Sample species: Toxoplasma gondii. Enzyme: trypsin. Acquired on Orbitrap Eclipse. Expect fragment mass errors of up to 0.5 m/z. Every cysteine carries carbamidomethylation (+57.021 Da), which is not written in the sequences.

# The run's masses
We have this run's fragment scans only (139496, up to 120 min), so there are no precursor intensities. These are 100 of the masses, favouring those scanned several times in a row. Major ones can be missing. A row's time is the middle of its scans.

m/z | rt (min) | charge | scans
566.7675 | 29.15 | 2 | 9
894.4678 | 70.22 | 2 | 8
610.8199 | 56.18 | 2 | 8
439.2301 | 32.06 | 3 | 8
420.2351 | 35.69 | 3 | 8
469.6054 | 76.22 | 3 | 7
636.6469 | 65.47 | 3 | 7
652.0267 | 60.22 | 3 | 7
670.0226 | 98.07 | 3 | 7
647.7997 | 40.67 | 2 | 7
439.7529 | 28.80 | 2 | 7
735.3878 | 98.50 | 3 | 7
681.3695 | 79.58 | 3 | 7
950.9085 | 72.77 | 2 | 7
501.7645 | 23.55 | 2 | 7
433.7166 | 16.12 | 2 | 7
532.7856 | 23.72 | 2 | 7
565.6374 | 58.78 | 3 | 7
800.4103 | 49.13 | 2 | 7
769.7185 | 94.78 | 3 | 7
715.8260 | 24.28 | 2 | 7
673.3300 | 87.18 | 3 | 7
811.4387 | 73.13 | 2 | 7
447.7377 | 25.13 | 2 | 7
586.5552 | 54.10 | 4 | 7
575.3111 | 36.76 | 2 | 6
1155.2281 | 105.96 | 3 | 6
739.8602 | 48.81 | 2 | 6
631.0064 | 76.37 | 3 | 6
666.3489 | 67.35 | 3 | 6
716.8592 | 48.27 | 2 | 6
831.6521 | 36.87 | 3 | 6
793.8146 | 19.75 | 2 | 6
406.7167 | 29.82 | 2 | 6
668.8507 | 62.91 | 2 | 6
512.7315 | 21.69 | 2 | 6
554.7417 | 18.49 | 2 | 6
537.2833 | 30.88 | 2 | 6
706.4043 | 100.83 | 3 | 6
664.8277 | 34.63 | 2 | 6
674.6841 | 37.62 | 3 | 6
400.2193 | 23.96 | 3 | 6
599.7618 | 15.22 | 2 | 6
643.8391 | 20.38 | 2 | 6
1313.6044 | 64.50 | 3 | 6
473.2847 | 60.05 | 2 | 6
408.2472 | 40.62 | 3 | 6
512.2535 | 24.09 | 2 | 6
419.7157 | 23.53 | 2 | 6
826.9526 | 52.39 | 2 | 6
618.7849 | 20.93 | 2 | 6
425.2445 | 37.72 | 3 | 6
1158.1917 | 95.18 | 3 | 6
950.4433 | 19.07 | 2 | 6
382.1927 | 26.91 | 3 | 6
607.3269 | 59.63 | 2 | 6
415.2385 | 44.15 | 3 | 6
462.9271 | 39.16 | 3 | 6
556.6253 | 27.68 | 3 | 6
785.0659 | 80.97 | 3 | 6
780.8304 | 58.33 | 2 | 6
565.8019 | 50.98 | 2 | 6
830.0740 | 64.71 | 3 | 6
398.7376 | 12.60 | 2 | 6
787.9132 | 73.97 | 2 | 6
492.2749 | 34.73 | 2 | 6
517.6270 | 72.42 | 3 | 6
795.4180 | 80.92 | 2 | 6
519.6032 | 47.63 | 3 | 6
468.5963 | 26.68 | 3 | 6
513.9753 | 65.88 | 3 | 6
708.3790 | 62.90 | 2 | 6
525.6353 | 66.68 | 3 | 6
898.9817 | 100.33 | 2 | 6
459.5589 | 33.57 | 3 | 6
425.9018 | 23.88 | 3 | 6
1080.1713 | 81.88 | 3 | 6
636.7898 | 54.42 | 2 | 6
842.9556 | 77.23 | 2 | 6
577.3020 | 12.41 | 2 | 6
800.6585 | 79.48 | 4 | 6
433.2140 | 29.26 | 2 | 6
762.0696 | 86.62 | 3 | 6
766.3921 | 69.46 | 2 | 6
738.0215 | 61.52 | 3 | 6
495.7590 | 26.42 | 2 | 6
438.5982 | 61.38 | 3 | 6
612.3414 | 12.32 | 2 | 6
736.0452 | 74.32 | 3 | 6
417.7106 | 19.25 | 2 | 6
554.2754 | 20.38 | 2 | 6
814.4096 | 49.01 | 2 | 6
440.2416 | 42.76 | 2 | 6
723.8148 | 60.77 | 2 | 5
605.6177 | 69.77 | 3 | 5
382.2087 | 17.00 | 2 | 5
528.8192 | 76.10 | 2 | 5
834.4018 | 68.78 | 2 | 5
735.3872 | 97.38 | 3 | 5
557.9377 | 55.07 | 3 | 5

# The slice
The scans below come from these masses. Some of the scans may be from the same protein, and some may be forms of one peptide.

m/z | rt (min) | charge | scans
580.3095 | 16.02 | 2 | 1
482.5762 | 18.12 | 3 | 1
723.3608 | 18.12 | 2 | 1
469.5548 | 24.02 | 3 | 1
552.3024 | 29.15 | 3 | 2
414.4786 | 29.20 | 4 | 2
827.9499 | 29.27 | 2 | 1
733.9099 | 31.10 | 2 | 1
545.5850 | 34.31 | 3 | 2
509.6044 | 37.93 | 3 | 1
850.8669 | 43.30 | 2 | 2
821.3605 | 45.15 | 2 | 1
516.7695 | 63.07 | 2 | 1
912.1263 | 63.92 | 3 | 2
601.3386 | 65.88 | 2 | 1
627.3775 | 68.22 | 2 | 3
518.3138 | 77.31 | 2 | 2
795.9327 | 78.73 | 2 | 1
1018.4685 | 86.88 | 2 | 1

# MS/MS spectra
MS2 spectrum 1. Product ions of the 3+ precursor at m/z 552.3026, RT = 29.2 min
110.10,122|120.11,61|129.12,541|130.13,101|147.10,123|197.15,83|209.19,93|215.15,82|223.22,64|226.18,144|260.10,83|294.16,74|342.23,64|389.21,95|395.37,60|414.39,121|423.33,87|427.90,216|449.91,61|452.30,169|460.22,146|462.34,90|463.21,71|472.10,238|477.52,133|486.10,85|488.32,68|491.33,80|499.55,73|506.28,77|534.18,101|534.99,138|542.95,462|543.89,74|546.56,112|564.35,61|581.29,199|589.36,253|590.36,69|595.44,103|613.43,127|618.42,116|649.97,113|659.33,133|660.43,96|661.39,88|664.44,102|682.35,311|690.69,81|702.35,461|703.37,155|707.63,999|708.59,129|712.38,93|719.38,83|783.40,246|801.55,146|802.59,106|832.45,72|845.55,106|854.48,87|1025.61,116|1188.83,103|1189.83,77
Putative peptide: KLPQYSHVIETSPR
Confidence in the match: 0.99
Annotated peaks: y_4+ = 460.22 | y_5+ = 589.36 | y_6+ = 702.35 | y_7+ = 801.55 | y_9+ = 1025.61 | y_10+ = 1188.83 | y_11++ = 659.33 | y_12++ = 707.63 | y_12+++ = 472.10 | b_7+ = 854.48 | b_7++ = 427.90 | b_8++ = 477.52 | b_9++ = 534.18 | y_3-NH3+ = 342.23 | b_5-NH3+ = 613.43 | precursor-H2O+++ = 546.56 | immonium H = 110.10 | y_5+ M+1 = 590.36 | y_6+ M+1 = 703.37 | y_10+ M+1 = 1189.83

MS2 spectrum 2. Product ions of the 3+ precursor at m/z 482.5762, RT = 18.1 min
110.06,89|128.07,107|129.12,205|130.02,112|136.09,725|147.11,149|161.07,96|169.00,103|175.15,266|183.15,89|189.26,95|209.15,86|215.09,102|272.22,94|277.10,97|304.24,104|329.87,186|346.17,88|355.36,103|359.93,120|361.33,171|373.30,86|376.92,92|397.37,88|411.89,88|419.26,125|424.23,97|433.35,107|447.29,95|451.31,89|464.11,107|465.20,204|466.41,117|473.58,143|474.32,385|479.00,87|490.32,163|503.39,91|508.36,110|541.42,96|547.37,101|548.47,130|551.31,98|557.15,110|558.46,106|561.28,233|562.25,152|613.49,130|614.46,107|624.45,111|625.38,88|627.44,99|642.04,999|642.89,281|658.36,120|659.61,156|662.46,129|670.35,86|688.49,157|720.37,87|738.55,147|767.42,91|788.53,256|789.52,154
Putative peptide: YGIRPGSGPAEEGR
Confidence in the match: 0.99
Annotated peaks: y_1+ = 175.15 | y_3+ = 361.33 | y_5+ = 561.28 | y_6+ = 658.36 | y_12++ = 613.49 | y_13++ = 642.04 | b_8+ = 788.53 | y_10++ or b_10++ = 479.00 | y_4+ or b_4+ = 490.32 | immonium Y = 136.09 | b_8+ M+1 = 789.52

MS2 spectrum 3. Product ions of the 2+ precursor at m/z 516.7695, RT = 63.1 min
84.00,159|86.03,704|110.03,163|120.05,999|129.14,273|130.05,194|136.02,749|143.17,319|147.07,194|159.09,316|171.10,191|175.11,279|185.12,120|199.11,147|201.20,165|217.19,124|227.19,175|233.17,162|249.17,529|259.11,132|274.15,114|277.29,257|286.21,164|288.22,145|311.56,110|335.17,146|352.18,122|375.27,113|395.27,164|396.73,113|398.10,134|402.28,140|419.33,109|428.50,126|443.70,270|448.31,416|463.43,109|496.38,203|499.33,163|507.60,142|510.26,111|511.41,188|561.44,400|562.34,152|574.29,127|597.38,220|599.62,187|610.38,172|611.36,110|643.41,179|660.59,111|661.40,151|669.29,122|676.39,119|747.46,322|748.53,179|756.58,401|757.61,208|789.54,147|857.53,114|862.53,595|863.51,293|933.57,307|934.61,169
Putative peptide: VADWLLCR
Confidence in the match: 0.98
Annotated peaks: y_1+ = 175.11 | y_2+ = 335.17 | y_3+ = 448.31 | y_4+ = 561.44 | y_5+ = 747.46 | y_6+ = 862.53 | y_7+ = 933.57 | b_2+ = 171.10 | b_3+ = 286.21 | a_2+ = 143.17 | immonium L/I = 86.03 | immonium W = 159.09 | y_4+ M+1 = 562.34 | y_5+ M+1 = 748.53 | y_6+ M+1 = 863.51 | y_7+ M+1 = 934.61

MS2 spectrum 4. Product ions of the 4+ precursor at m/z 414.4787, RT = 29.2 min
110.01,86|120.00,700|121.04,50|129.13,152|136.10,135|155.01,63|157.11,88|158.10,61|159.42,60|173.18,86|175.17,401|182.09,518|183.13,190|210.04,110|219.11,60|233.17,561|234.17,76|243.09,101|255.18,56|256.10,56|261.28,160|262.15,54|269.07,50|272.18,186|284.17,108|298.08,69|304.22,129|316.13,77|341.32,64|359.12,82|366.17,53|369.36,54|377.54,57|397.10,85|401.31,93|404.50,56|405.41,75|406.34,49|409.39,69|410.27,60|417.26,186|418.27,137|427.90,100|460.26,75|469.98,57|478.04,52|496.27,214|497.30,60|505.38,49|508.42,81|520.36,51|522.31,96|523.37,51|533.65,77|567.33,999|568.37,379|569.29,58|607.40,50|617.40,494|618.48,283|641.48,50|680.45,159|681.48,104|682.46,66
Putative peptide: KLPQYSHVIETSPR
Confidence in the match: 0.99
Annotated peaks: y_1+ = 175.17 | y_2+ = 272.18 | y_3+ = 359.12 | y_4+ = 460.26 | y_7++ = 401.31 | y_8++ = 469.98 | y_10+++ = 397.10 | b_7++ = 427.90 | y_1-H2O+ = 157.11 | y_2-NH3+ = 255.18 | immonium H = 110.01 | immonium Y = 136.10

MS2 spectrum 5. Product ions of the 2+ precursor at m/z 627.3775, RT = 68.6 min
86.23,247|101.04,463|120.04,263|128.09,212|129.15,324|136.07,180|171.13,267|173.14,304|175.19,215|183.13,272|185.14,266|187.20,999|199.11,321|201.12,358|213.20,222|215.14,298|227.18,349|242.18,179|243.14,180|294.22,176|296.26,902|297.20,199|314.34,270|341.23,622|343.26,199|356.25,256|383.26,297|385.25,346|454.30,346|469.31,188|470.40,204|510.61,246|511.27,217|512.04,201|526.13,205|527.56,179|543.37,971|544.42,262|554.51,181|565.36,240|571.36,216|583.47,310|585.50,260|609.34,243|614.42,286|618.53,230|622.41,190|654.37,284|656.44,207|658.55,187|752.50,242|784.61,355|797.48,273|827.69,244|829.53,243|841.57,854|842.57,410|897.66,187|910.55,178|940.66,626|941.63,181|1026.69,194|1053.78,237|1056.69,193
Putative peptide: VTLVGIQPDKLA
Confidence in the match: 0.99
Annotated peaks: y_5+ = 543.37 | y_7+ = 784.61 | y_8+ = 841.57 | y_9+ = 940.66 | y_10+ = 1053.78 | y_10++ = 527.56 | b_2+ = 201.12 | b_3+ = 314.34 | b_5+ = 470.40 | b_6+ = 583.47 | y_2-H2O+ = 185.14 | b_2-H2O+ = 183.13 | b_3-H2O+ = 296.26 | b_6-H2O+ = 565.36 | a_2+ = 173.14 | precursor-H2O++ = 618.53 | immonium L/I = 86.23 | y_5+ M+1 = 544.42 | y_8+ M+1 = 842.57 | y_9+ M+1 = 941.63

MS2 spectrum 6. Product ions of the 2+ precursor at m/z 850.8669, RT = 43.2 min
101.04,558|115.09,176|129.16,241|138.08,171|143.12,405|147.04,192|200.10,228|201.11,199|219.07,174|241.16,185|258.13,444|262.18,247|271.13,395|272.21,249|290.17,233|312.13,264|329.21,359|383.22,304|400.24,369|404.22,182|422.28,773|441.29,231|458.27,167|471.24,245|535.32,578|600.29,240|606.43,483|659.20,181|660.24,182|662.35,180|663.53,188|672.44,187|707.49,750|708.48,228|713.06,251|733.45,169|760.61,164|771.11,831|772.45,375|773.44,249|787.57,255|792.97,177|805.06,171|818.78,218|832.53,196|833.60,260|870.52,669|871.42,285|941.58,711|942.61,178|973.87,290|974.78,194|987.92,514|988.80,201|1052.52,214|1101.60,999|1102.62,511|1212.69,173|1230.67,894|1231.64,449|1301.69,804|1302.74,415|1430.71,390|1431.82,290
Putative peptide: AAQEAECAYTALCDK
Confidence in the match: 0.99
Annotated peaks: y_2+ = 262.18 | y_3+ = 422.28 | y_4+ = 535.32 | y_5+ = 606.43 | y_6+ = 707.49 | y_7+ = 870.52 | y_8+ = 941.58 | y_9+ = 1101.60 | y_10+ = 1230.67 | y_11+ = 1301.69 | y_12+ = 1430.71 | b_2+ = 143.12 | b_3+ = 271.13 | b_4+ = 400.24 | b_5+ = 471.24 | b_6+ = 600.29 | y_1-H2O+ = 129.16 | y_3-H2O+ = 404.22 | y_10-H2O+ = 1212.69 | b_4-NH3+ = 383.22 | a_2+ = 115.09 | y_6+ M+1 = 708.48 | y_7+ M+1 = 871.42 | y_8+ M+1 = 942.61 | y_9+ M+1 = 1102.62 | y_10+ M+1 = 1231.64 | y_11+ M+1 = 1302.74 | y_12+ M+1 = 1431.82

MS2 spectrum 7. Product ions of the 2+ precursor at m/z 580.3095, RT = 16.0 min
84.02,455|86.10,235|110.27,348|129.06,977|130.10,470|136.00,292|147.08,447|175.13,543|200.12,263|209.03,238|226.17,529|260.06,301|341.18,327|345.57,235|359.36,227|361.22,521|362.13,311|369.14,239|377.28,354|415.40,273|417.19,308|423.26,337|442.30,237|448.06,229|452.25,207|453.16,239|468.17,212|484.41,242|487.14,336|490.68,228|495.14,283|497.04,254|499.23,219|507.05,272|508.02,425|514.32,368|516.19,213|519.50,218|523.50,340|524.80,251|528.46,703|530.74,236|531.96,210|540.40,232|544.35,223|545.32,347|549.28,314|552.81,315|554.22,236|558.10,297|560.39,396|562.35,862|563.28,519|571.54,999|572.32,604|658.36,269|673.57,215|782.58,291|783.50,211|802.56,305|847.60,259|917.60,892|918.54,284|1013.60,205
Putative peptide: NKDELHYLK
Confidence in the match: 0.99
Annotated peaks: y_1+ = 147.08 | y_2+ = 260.06 | y_3+ = 423.26 | y_4+ = 560.39 | y_5+ = 673.57 | y_6+ = 802.56 | y_7+ = 917.60 | y_8++ = 523.50 | b_4+ = 487.14 | b_8+ = 1013.60 | y_1-H2O+ = 129.06 | b_2-NH3+ = 226.17 | b_3-NH3+ = 341.18 | precursor-H2O++ = 571.54 | immonium L/I = 86.10 | immonium H = 110.27 | immonium Y = 136.00 | y_7+ M+1 = 918.54

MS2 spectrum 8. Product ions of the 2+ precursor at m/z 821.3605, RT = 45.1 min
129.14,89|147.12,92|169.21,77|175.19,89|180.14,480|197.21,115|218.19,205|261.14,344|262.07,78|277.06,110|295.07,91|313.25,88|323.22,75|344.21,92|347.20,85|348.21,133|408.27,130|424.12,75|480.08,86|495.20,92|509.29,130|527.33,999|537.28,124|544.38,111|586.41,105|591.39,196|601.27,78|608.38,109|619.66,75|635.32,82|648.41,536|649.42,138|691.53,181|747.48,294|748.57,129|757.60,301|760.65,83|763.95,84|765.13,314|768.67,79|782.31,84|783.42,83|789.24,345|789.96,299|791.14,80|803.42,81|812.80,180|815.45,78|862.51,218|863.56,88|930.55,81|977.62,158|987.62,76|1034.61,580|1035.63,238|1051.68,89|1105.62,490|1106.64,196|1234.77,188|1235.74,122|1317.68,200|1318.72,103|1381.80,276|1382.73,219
Putative peptide: LM[Oxidation]M[Oxidation]EAGDDVGPFEAK
Confidence in the match: 0.99
Annotated peaks: y_1+ = 147.12 | y_2+ = 218.19 | y_3+ = 347.20 | y_5+ = 591.39 | y_6+ = 648.41 | y_7+ = 747.48 | y_8+ = 862.51 | y_9+ = 977.62 | y_10+ = 1034.61 | y_11+ = 1105.62 | y_12+ = 1234.77 | y_13+ = 1381.80 | y_13++ = 691.53 | y_14++ = 765.13 | b_2+ = 261.14 | b_3+ = 408.27 | b_4+ = 537.28 | b_5+ = 608.38 | y_1-H2O+ = 129.14 | a_4+ = 509.29 | y_6+ M+1 = 649.42 | y_7+ M+1 = 748.57 | y_8+ M+1 = 863.56 | y_10+ M+1 = 1035.63 | y_11+ M+1 = 1106.64 | y_12+ M+1 = 1235.74 | y_13+ M+1 = 1382.73

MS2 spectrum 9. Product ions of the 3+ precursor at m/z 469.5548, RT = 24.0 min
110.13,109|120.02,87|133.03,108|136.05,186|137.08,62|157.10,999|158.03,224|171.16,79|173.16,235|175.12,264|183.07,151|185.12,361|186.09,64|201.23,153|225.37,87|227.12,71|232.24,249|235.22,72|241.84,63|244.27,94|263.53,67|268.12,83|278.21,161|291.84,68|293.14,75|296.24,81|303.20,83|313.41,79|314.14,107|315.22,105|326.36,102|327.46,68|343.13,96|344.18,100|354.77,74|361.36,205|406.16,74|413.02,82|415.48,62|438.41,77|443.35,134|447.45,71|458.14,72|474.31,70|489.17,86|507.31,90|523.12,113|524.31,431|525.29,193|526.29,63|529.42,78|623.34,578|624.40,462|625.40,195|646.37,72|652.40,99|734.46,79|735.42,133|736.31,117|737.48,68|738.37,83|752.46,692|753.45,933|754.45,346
Putative peptide: no peptide assigned

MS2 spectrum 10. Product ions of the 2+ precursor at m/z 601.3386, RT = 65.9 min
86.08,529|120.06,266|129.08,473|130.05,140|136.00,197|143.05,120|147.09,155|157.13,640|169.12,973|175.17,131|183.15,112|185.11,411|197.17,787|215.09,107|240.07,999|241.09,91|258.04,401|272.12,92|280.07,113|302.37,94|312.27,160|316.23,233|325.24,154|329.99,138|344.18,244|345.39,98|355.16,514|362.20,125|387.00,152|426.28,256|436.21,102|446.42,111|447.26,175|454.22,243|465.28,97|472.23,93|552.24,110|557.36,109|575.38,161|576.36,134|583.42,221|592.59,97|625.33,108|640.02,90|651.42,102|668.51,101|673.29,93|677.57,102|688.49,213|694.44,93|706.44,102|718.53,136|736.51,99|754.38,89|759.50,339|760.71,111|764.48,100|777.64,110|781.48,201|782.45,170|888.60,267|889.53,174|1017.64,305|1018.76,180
Putative peptide: ALEEALETVVK
Confidence in the match: 0.99
Annotated peaks: y_1+ = 147.09 | y_4+ = 446.42 | y_5+ = 575.38 | y_6+ = 688.49 | y_7+ = 759.50 | y_8+ = 888.60 | y_9+ = 1017.64 | b_2+ = 185.11 | y_1-H2O+ = 129.08 | a_2+ = 157.13 | precursor-H2O++ = 592.59 | immonium L/I = 86.08 | y_8+ M+1 = 889.53 | y_9+ M+1 = 1018.76

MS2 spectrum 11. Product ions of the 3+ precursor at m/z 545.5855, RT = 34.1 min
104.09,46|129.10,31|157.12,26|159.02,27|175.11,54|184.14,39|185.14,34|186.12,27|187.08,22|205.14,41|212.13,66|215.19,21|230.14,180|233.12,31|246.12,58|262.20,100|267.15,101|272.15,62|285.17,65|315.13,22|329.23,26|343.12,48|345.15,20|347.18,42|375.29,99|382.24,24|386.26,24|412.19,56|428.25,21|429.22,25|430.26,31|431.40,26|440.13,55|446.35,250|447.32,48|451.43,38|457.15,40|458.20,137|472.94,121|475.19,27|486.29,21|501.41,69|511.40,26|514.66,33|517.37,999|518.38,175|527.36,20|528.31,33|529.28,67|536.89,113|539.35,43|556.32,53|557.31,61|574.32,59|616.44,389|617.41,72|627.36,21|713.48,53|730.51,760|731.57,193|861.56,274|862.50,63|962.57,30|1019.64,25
Putative peptide: no reliable match

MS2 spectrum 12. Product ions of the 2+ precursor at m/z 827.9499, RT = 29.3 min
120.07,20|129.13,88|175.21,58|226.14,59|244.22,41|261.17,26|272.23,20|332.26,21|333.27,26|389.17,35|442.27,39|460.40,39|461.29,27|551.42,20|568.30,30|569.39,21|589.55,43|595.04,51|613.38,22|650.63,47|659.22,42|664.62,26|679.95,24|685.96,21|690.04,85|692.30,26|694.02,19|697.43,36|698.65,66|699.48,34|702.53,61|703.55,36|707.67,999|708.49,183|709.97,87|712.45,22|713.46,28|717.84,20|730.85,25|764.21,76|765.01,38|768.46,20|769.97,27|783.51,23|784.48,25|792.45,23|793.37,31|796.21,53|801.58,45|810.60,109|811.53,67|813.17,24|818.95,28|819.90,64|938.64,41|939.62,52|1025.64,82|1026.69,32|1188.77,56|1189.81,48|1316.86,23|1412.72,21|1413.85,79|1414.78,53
Same neutral mass as scan 4, at another charge and at about the same time. Shared peaks include scan 4's y_1+, y_2+ and y_4+.
Putative peptide: KLPQYSHVIETSPR
Confidence in the match: 0.99
Annotated peaks: y_1+ = 175.21 | y_2+ = 272.23 | y_4+ = 460.40 | y_6+ = 702.53 | y_7+ = 801.58 | y_8+ = 938.64 | y_9+ = 1025.64 | y_10+ = 1188.77 | y_10++ = 595.04 | y_11+ = 1316.86 | y_12+ = 1413.85 | y_12++ = 707.67 | y_13++ = 764.21 | y_4-H2O+ = 442.27 | y_7-H2O+ = 783.51 | y_7-NH3+ = 784.48 | b_5-NH3+ = 613.38 | y_6+ M+1 = 703.55 | y_9+ M+1 = 1026.69 | y_10+ M+1 = 1189.81 | y_12+ M+1 = 1414.78

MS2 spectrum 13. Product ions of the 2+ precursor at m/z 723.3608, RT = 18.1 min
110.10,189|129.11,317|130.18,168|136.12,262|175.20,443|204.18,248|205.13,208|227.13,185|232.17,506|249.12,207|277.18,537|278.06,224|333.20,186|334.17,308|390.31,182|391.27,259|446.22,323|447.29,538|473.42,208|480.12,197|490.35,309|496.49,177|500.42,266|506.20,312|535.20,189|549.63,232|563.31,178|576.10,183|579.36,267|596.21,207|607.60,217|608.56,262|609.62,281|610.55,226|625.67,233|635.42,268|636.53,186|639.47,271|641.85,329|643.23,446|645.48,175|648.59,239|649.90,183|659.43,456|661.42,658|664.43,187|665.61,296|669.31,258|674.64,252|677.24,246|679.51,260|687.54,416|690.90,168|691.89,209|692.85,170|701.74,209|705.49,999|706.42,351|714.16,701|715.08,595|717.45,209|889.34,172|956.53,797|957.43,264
Putative peptide: YGIRPGSGPAEEGR
Confidence in the match: 0.99
Annotated peaks: y_1+ = 175.20 | y_2+ = 232.17 | y_10+ = 956.53 | y_13++ = 641.85 | b_3+ = 334.17 | b_4+ or y_4+ = 490.35 | precursor-H2O++ = 714.16 | y_10+ M+1 = 957.43

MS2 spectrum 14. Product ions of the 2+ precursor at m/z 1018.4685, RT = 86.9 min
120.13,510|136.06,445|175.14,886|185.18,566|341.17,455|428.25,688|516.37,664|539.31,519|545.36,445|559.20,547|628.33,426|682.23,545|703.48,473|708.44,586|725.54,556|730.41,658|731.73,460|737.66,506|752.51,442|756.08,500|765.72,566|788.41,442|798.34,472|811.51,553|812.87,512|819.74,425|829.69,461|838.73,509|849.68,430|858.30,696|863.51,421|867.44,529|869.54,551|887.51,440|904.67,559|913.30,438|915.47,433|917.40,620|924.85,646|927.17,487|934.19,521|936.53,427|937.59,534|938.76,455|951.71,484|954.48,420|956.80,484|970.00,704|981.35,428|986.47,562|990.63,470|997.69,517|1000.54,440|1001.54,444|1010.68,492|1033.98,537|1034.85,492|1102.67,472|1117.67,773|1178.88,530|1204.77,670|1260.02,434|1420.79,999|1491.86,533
Putative peptide: GEASEAASESPEDFLPMLR
Confidence in the match: 0.90
Annotated peaks: y_1+ = 175.14 | y_4+ = 516.37 | y_9+ = 1117.67 | y_10+ = 1204.77 | y_12+ = 1420.79 | y_13+ = 1491.86 | b_6+ = 545.36 | b_8+ = 703.48 | immonium F = 120.13

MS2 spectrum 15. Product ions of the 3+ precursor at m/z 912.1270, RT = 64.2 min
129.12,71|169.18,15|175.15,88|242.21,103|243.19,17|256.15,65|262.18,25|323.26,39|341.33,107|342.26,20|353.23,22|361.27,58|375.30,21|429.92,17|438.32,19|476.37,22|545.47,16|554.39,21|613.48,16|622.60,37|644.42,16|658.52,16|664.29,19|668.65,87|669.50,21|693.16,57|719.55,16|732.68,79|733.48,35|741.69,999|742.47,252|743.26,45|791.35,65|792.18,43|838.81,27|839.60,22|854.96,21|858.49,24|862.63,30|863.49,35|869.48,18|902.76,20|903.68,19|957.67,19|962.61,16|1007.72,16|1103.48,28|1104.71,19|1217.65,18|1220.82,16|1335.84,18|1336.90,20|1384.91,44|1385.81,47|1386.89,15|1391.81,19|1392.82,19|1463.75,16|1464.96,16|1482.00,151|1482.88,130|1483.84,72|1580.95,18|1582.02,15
Putative peptide: AAHAHVAEAVTQGVGDEQVAQEFLQK isolated at M+1
Confidence in the match: 0.90
Annotated peaks: y_7+ = 863.49 | y_15++ = 838.81 | b_9+ = 858.49 | b_13++ = 622.60 | y_1-H2O+ = 129.12 | b_3-H2O+ = 262.18 | a_4+ = 323.26

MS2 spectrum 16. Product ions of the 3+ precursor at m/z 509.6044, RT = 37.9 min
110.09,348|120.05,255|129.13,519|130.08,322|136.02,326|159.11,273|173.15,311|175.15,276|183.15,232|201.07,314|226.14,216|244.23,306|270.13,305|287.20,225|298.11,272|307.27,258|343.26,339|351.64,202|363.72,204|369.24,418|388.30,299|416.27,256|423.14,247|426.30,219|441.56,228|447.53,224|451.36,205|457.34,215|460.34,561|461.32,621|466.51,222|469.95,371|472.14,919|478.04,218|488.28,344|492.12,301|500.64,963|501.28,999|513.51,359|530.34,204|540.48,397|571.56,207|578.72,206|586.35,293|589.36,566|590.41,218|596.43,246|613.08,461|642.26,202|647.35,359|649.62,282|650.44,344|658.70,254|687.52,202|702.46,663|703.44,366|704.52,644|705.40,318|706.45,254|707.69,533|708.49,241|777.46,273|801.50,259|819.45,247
Relative to scan 12, this peptide measures about 128.09 Da lighter. The peaks in common include scan 12's y_1+, y_4+, y_6+, y_7+ and y_12++.
Putative peptide: LPQYSHVIETSPR
Confidence in the match: 0.99
Annotated peaks: y_1+ = 175.15 | y_4+ = 460.34 | y_6+ = 702.46 | y_6++ = 351.64 | y_7+ = 801.50 | y_9++ = 513.51 | y_12++ = 707.69 | y_12+++ = 472.14 | b_6++ = 363.72 | a_2+ = 183.15 | y_8++ or b_8++ = 469.95 | y_5+ or b_5+ = 589.36 | immonium H = 110.09 | immonium Y = 136.02 | y_6+ M+1 = 703.44

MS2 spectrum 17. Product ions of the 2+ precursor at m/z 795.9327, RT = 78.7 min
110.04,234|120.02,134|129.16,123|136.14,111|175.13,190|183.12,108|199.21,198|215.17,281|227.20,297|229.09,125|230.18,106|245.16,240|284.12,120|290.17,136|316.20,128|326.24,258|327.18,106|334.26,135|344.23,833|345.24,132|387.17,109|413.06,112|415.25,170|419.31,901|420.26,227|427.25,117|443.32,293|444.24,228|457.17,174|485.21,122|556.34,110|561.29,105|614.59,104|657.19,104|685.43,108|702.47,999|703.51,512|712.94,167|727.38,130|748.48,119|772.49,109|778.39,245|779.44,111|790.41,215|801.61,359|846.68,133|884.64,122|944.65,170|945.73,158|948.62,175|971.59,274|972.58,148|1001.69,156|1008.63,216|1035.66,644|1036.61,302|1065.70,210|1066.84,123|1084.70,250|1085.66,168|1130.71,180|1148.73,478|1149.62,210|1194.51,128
Putative peptide: LLVAEGPAIIEM[Oxidation]YR
Confidence in the match: 0.90
Annotated peaks: y_1+ = 175.13 | y_3+ = 485.21 | y_5+ = 727.38 | y_8+ = 1008.63 | y_9+ = 1065.70 | y_10+ = 1194.51 | b_2+ = 227.20 | b_3+ = 326.24 | a_2+ = 199.21 | immonium Y = 136.14 | y_9+ M+1 = 1066.84

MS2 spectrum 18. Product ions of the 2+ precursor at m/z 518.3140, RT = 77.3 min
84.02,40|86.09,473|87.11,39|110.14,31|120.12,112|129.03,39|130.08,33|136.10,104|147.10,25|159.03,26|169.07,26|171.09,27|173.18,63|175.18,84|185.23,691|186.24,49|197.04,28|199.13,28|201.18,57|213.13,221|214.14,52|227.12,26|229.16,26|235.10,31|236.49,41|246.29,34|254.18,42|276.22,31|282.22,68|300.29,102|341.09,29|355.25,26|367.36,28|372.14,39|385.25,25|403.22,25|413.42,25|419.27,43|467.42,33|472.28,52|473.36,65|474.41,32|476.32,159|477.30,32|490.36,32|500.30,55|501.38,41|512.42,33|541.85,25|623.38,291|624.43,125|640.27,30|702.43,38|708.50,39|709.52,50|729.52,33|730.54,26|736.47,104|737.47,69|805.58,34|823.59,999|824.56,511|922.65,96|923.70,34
Putative peptide: LVSLFSLTR
Confidence in the match: 0.99
Annotated peaks: y_1+ = 175.18 | y_2+ = 276.22 | y_4+ = 476.32 | y_5+ = 623.38 | y_6+ = 736.47 | y_7+ = 823.59 | y_8+ = 922.65 | b_2+ = 213.13 | b_3+ = 300.29 | b_4+ = 413.42 | y_7-H2O+ = 805.58 | b_3-H2O+ = 282.22 | a_2+ = 185.23 | immonium F = 120.12 | y_4+ M+1 = 477.30 | y_5+ M+1 = 624.43 | y_7+ M+1 = 824.56 | y_8+ M+1 = 923.70

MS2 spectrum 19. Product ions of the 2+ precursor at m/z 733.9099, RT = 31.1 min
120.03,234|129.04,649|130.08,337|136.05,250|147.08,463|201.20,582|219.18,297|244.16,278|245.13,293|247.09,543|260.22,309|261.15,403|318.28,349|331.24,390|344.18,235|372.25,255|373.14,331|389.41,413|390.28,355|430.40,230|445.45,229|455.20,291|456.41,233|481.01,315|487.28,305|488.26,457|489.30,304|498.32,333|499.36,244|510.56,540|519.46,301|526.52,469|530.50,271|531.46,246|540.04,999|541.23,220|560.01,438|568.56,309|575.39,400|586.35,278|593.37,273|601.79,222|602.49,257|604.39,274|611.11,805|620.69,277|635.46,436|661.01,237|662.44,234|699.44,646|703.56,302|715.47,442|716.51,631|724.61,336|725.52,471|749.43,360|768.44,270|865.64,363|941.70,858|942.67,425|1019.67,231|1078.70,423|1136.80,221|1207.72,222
Putative peptide: FVAAHGNAPATVALK
Confidence in the match: 0.99
Annotated peaks: y_1+ = 147.08 | y_2+ = 260.22 | y_3+ = 331.24 | y_4+ = 430.40 | y_6+ = 602.49 | y_7+ = 699.44 | y_10+ = 941.70 | y_11+ = 1078.70 | y_11++ = 540.04 | y_12++ = 575.39 | y_13++ = 611.11 | b_2+ = 247.09 | b_3+ = 318.28 | b_4+ = 389.41 | b_5+ = 526.52 | b_8+ = 768.44 | b_9+ = 865.64 | b_12+ = 1136.80 | b_13+ = 1207.72 | b_13++ = 604.39 | b_11-H2O+ = 1019.67 | a_2+ = 219.18 | y_10+ M+1 = 942.67

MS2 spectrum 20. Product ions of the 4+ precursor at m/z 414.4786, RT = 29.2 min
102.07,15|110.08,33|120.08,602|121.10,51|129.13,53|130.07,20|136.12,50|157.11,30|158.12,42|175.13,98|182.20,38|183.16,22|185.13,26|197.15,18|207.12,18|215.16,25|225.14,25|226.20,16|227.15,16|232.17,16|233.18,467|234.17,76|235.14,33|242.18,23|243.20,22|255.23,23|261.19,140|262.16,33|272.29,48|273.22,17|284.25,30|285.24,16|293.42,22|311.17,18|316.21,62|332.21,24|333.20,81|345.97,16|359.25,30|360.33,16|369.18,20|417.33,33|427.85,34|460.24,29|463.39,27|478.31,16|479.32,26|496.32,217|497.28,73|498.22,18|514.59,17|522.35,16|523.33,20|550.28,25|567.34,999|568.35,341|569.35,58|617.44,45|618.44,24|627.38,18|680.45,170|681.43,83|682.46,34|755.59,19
The same neutral mass as scan 12, at another charge and at about the same time. Recurring here: scan 12's y_1+, y_2+ and y_4+.
Putative peptide: KLPQYSHVIETSPR
Confidence in the match: 0.90
Annotated peaks: y_1+ = 175.13 | y_2+ = 272.29 | y_4+ = 460.24 | b_2+ = 242.18 | b_7++ = 427.85 | y_1-H2O+ = 157.11 | y_1-NH3+ = 158.12 | immonium H = 110.08 | immonium Y = 136.12

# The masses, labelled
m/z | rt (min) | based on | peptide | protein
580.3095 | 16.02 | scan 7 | NKDELHYLK | CDK5 regulatory subunit-associated protein 3 (A0A125YLY1)
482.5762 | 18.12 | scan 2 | YGIRPGSGPAEEGR | CDK5 regulatory subunit-associated protein 3 (A0A125YLY1)
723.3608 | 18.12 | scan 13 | YGIRPGSGPAEEGR | CDK5 regulatory subunit-associated protein 3 (A0A125YLY1)
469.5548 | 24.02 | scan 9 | unassigned | -
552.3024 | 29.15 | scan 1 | KLPQYSHVIETSPR | Zinc finger cdgsh type protein (A0A125YKJ5)
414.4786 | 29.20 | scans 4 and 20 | KLPQYSHVIETSPR | Zinc finger cdgsh type protein (A0A125YKJ5)
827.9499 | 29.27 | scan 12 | KLPQYSHVIETSPR | Zinc finger cdgsh type protein (A0A125YKJ5)
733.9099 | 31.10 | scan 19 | FVAAHGNAPATVALK | CDK5 regulatory subunit-associated protein 3 (A0A125YLY1)
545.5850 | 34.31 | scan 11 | unassigned | -
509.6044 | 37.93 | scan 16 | LPQYSHVIETSPR | Zinc finger cdgsh type protein (A0A125YKJ5)
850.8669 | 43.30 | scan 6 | AAQEAECAYTALCDK | CDK5 regulatory subunit-associated protein 3 (A0A125YLY1)
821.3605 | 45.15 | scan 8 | LM[Oxidation]M[Oxidation]EAGDDVGPFEAK | Zinc finger cdgsh type protein (A0A125YKJ5)
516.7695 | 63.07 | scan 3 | VADWLLCR | CDK5 regulatory subunit-associated protein 3 (A0A125YLY1)
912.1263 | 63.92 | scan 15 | AAHAHVAEAVTQGVGDEQVAQEFLQK isolated at M+1 | CDK5 regulatory subunit-associated protein 3 (A0A125YLY1)
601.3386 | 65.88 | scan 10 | ALEEALETVVK | CDK5 regulatory subunit-associated protein 3 (A0A125YLY1)
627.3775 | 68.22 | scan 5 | VTLVGIQPDKLA | CDK5 regulatory subunit-associated protein 3 (A0A125YLY1)
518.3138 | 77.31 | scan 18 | LVSLFSLTR | CDK5 regulatory subunit-associated protein 3 (A0A125YLY1)
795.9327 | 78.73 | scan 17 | LLVAEGPAIIEM[Oxidation]YR | CDK5 regulatory subunit-associated protein 3 (A0A125YLY1)
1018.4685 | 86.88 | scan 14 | GEASEAASESPEDFLPMLR | CDK5 regulatory subunit-associated protein 3 (A0A125YLY1)

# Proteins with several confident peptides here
- Scans 1, 4, 8, 12, 16 and 20: 3 peptides of Zinc finger cdgsh type protein (TGME49_260870, A0A125YKJ5). These scans cover residues 27-40 and 68-82 of its 196 residues.
- Scans 2, 3, 5, 6, 7, 10, 13, 14, 15, 17, 18 and 19: 11 peptides of CDK5 regulatory subunit-associated protein 3 (TGME49_310630, A0A125YLY1). These scans cover residues 19-26, 39-73, 160-188, 215-228, 236-269, 438-446, 490-500 and 504-515 of its 515 residues.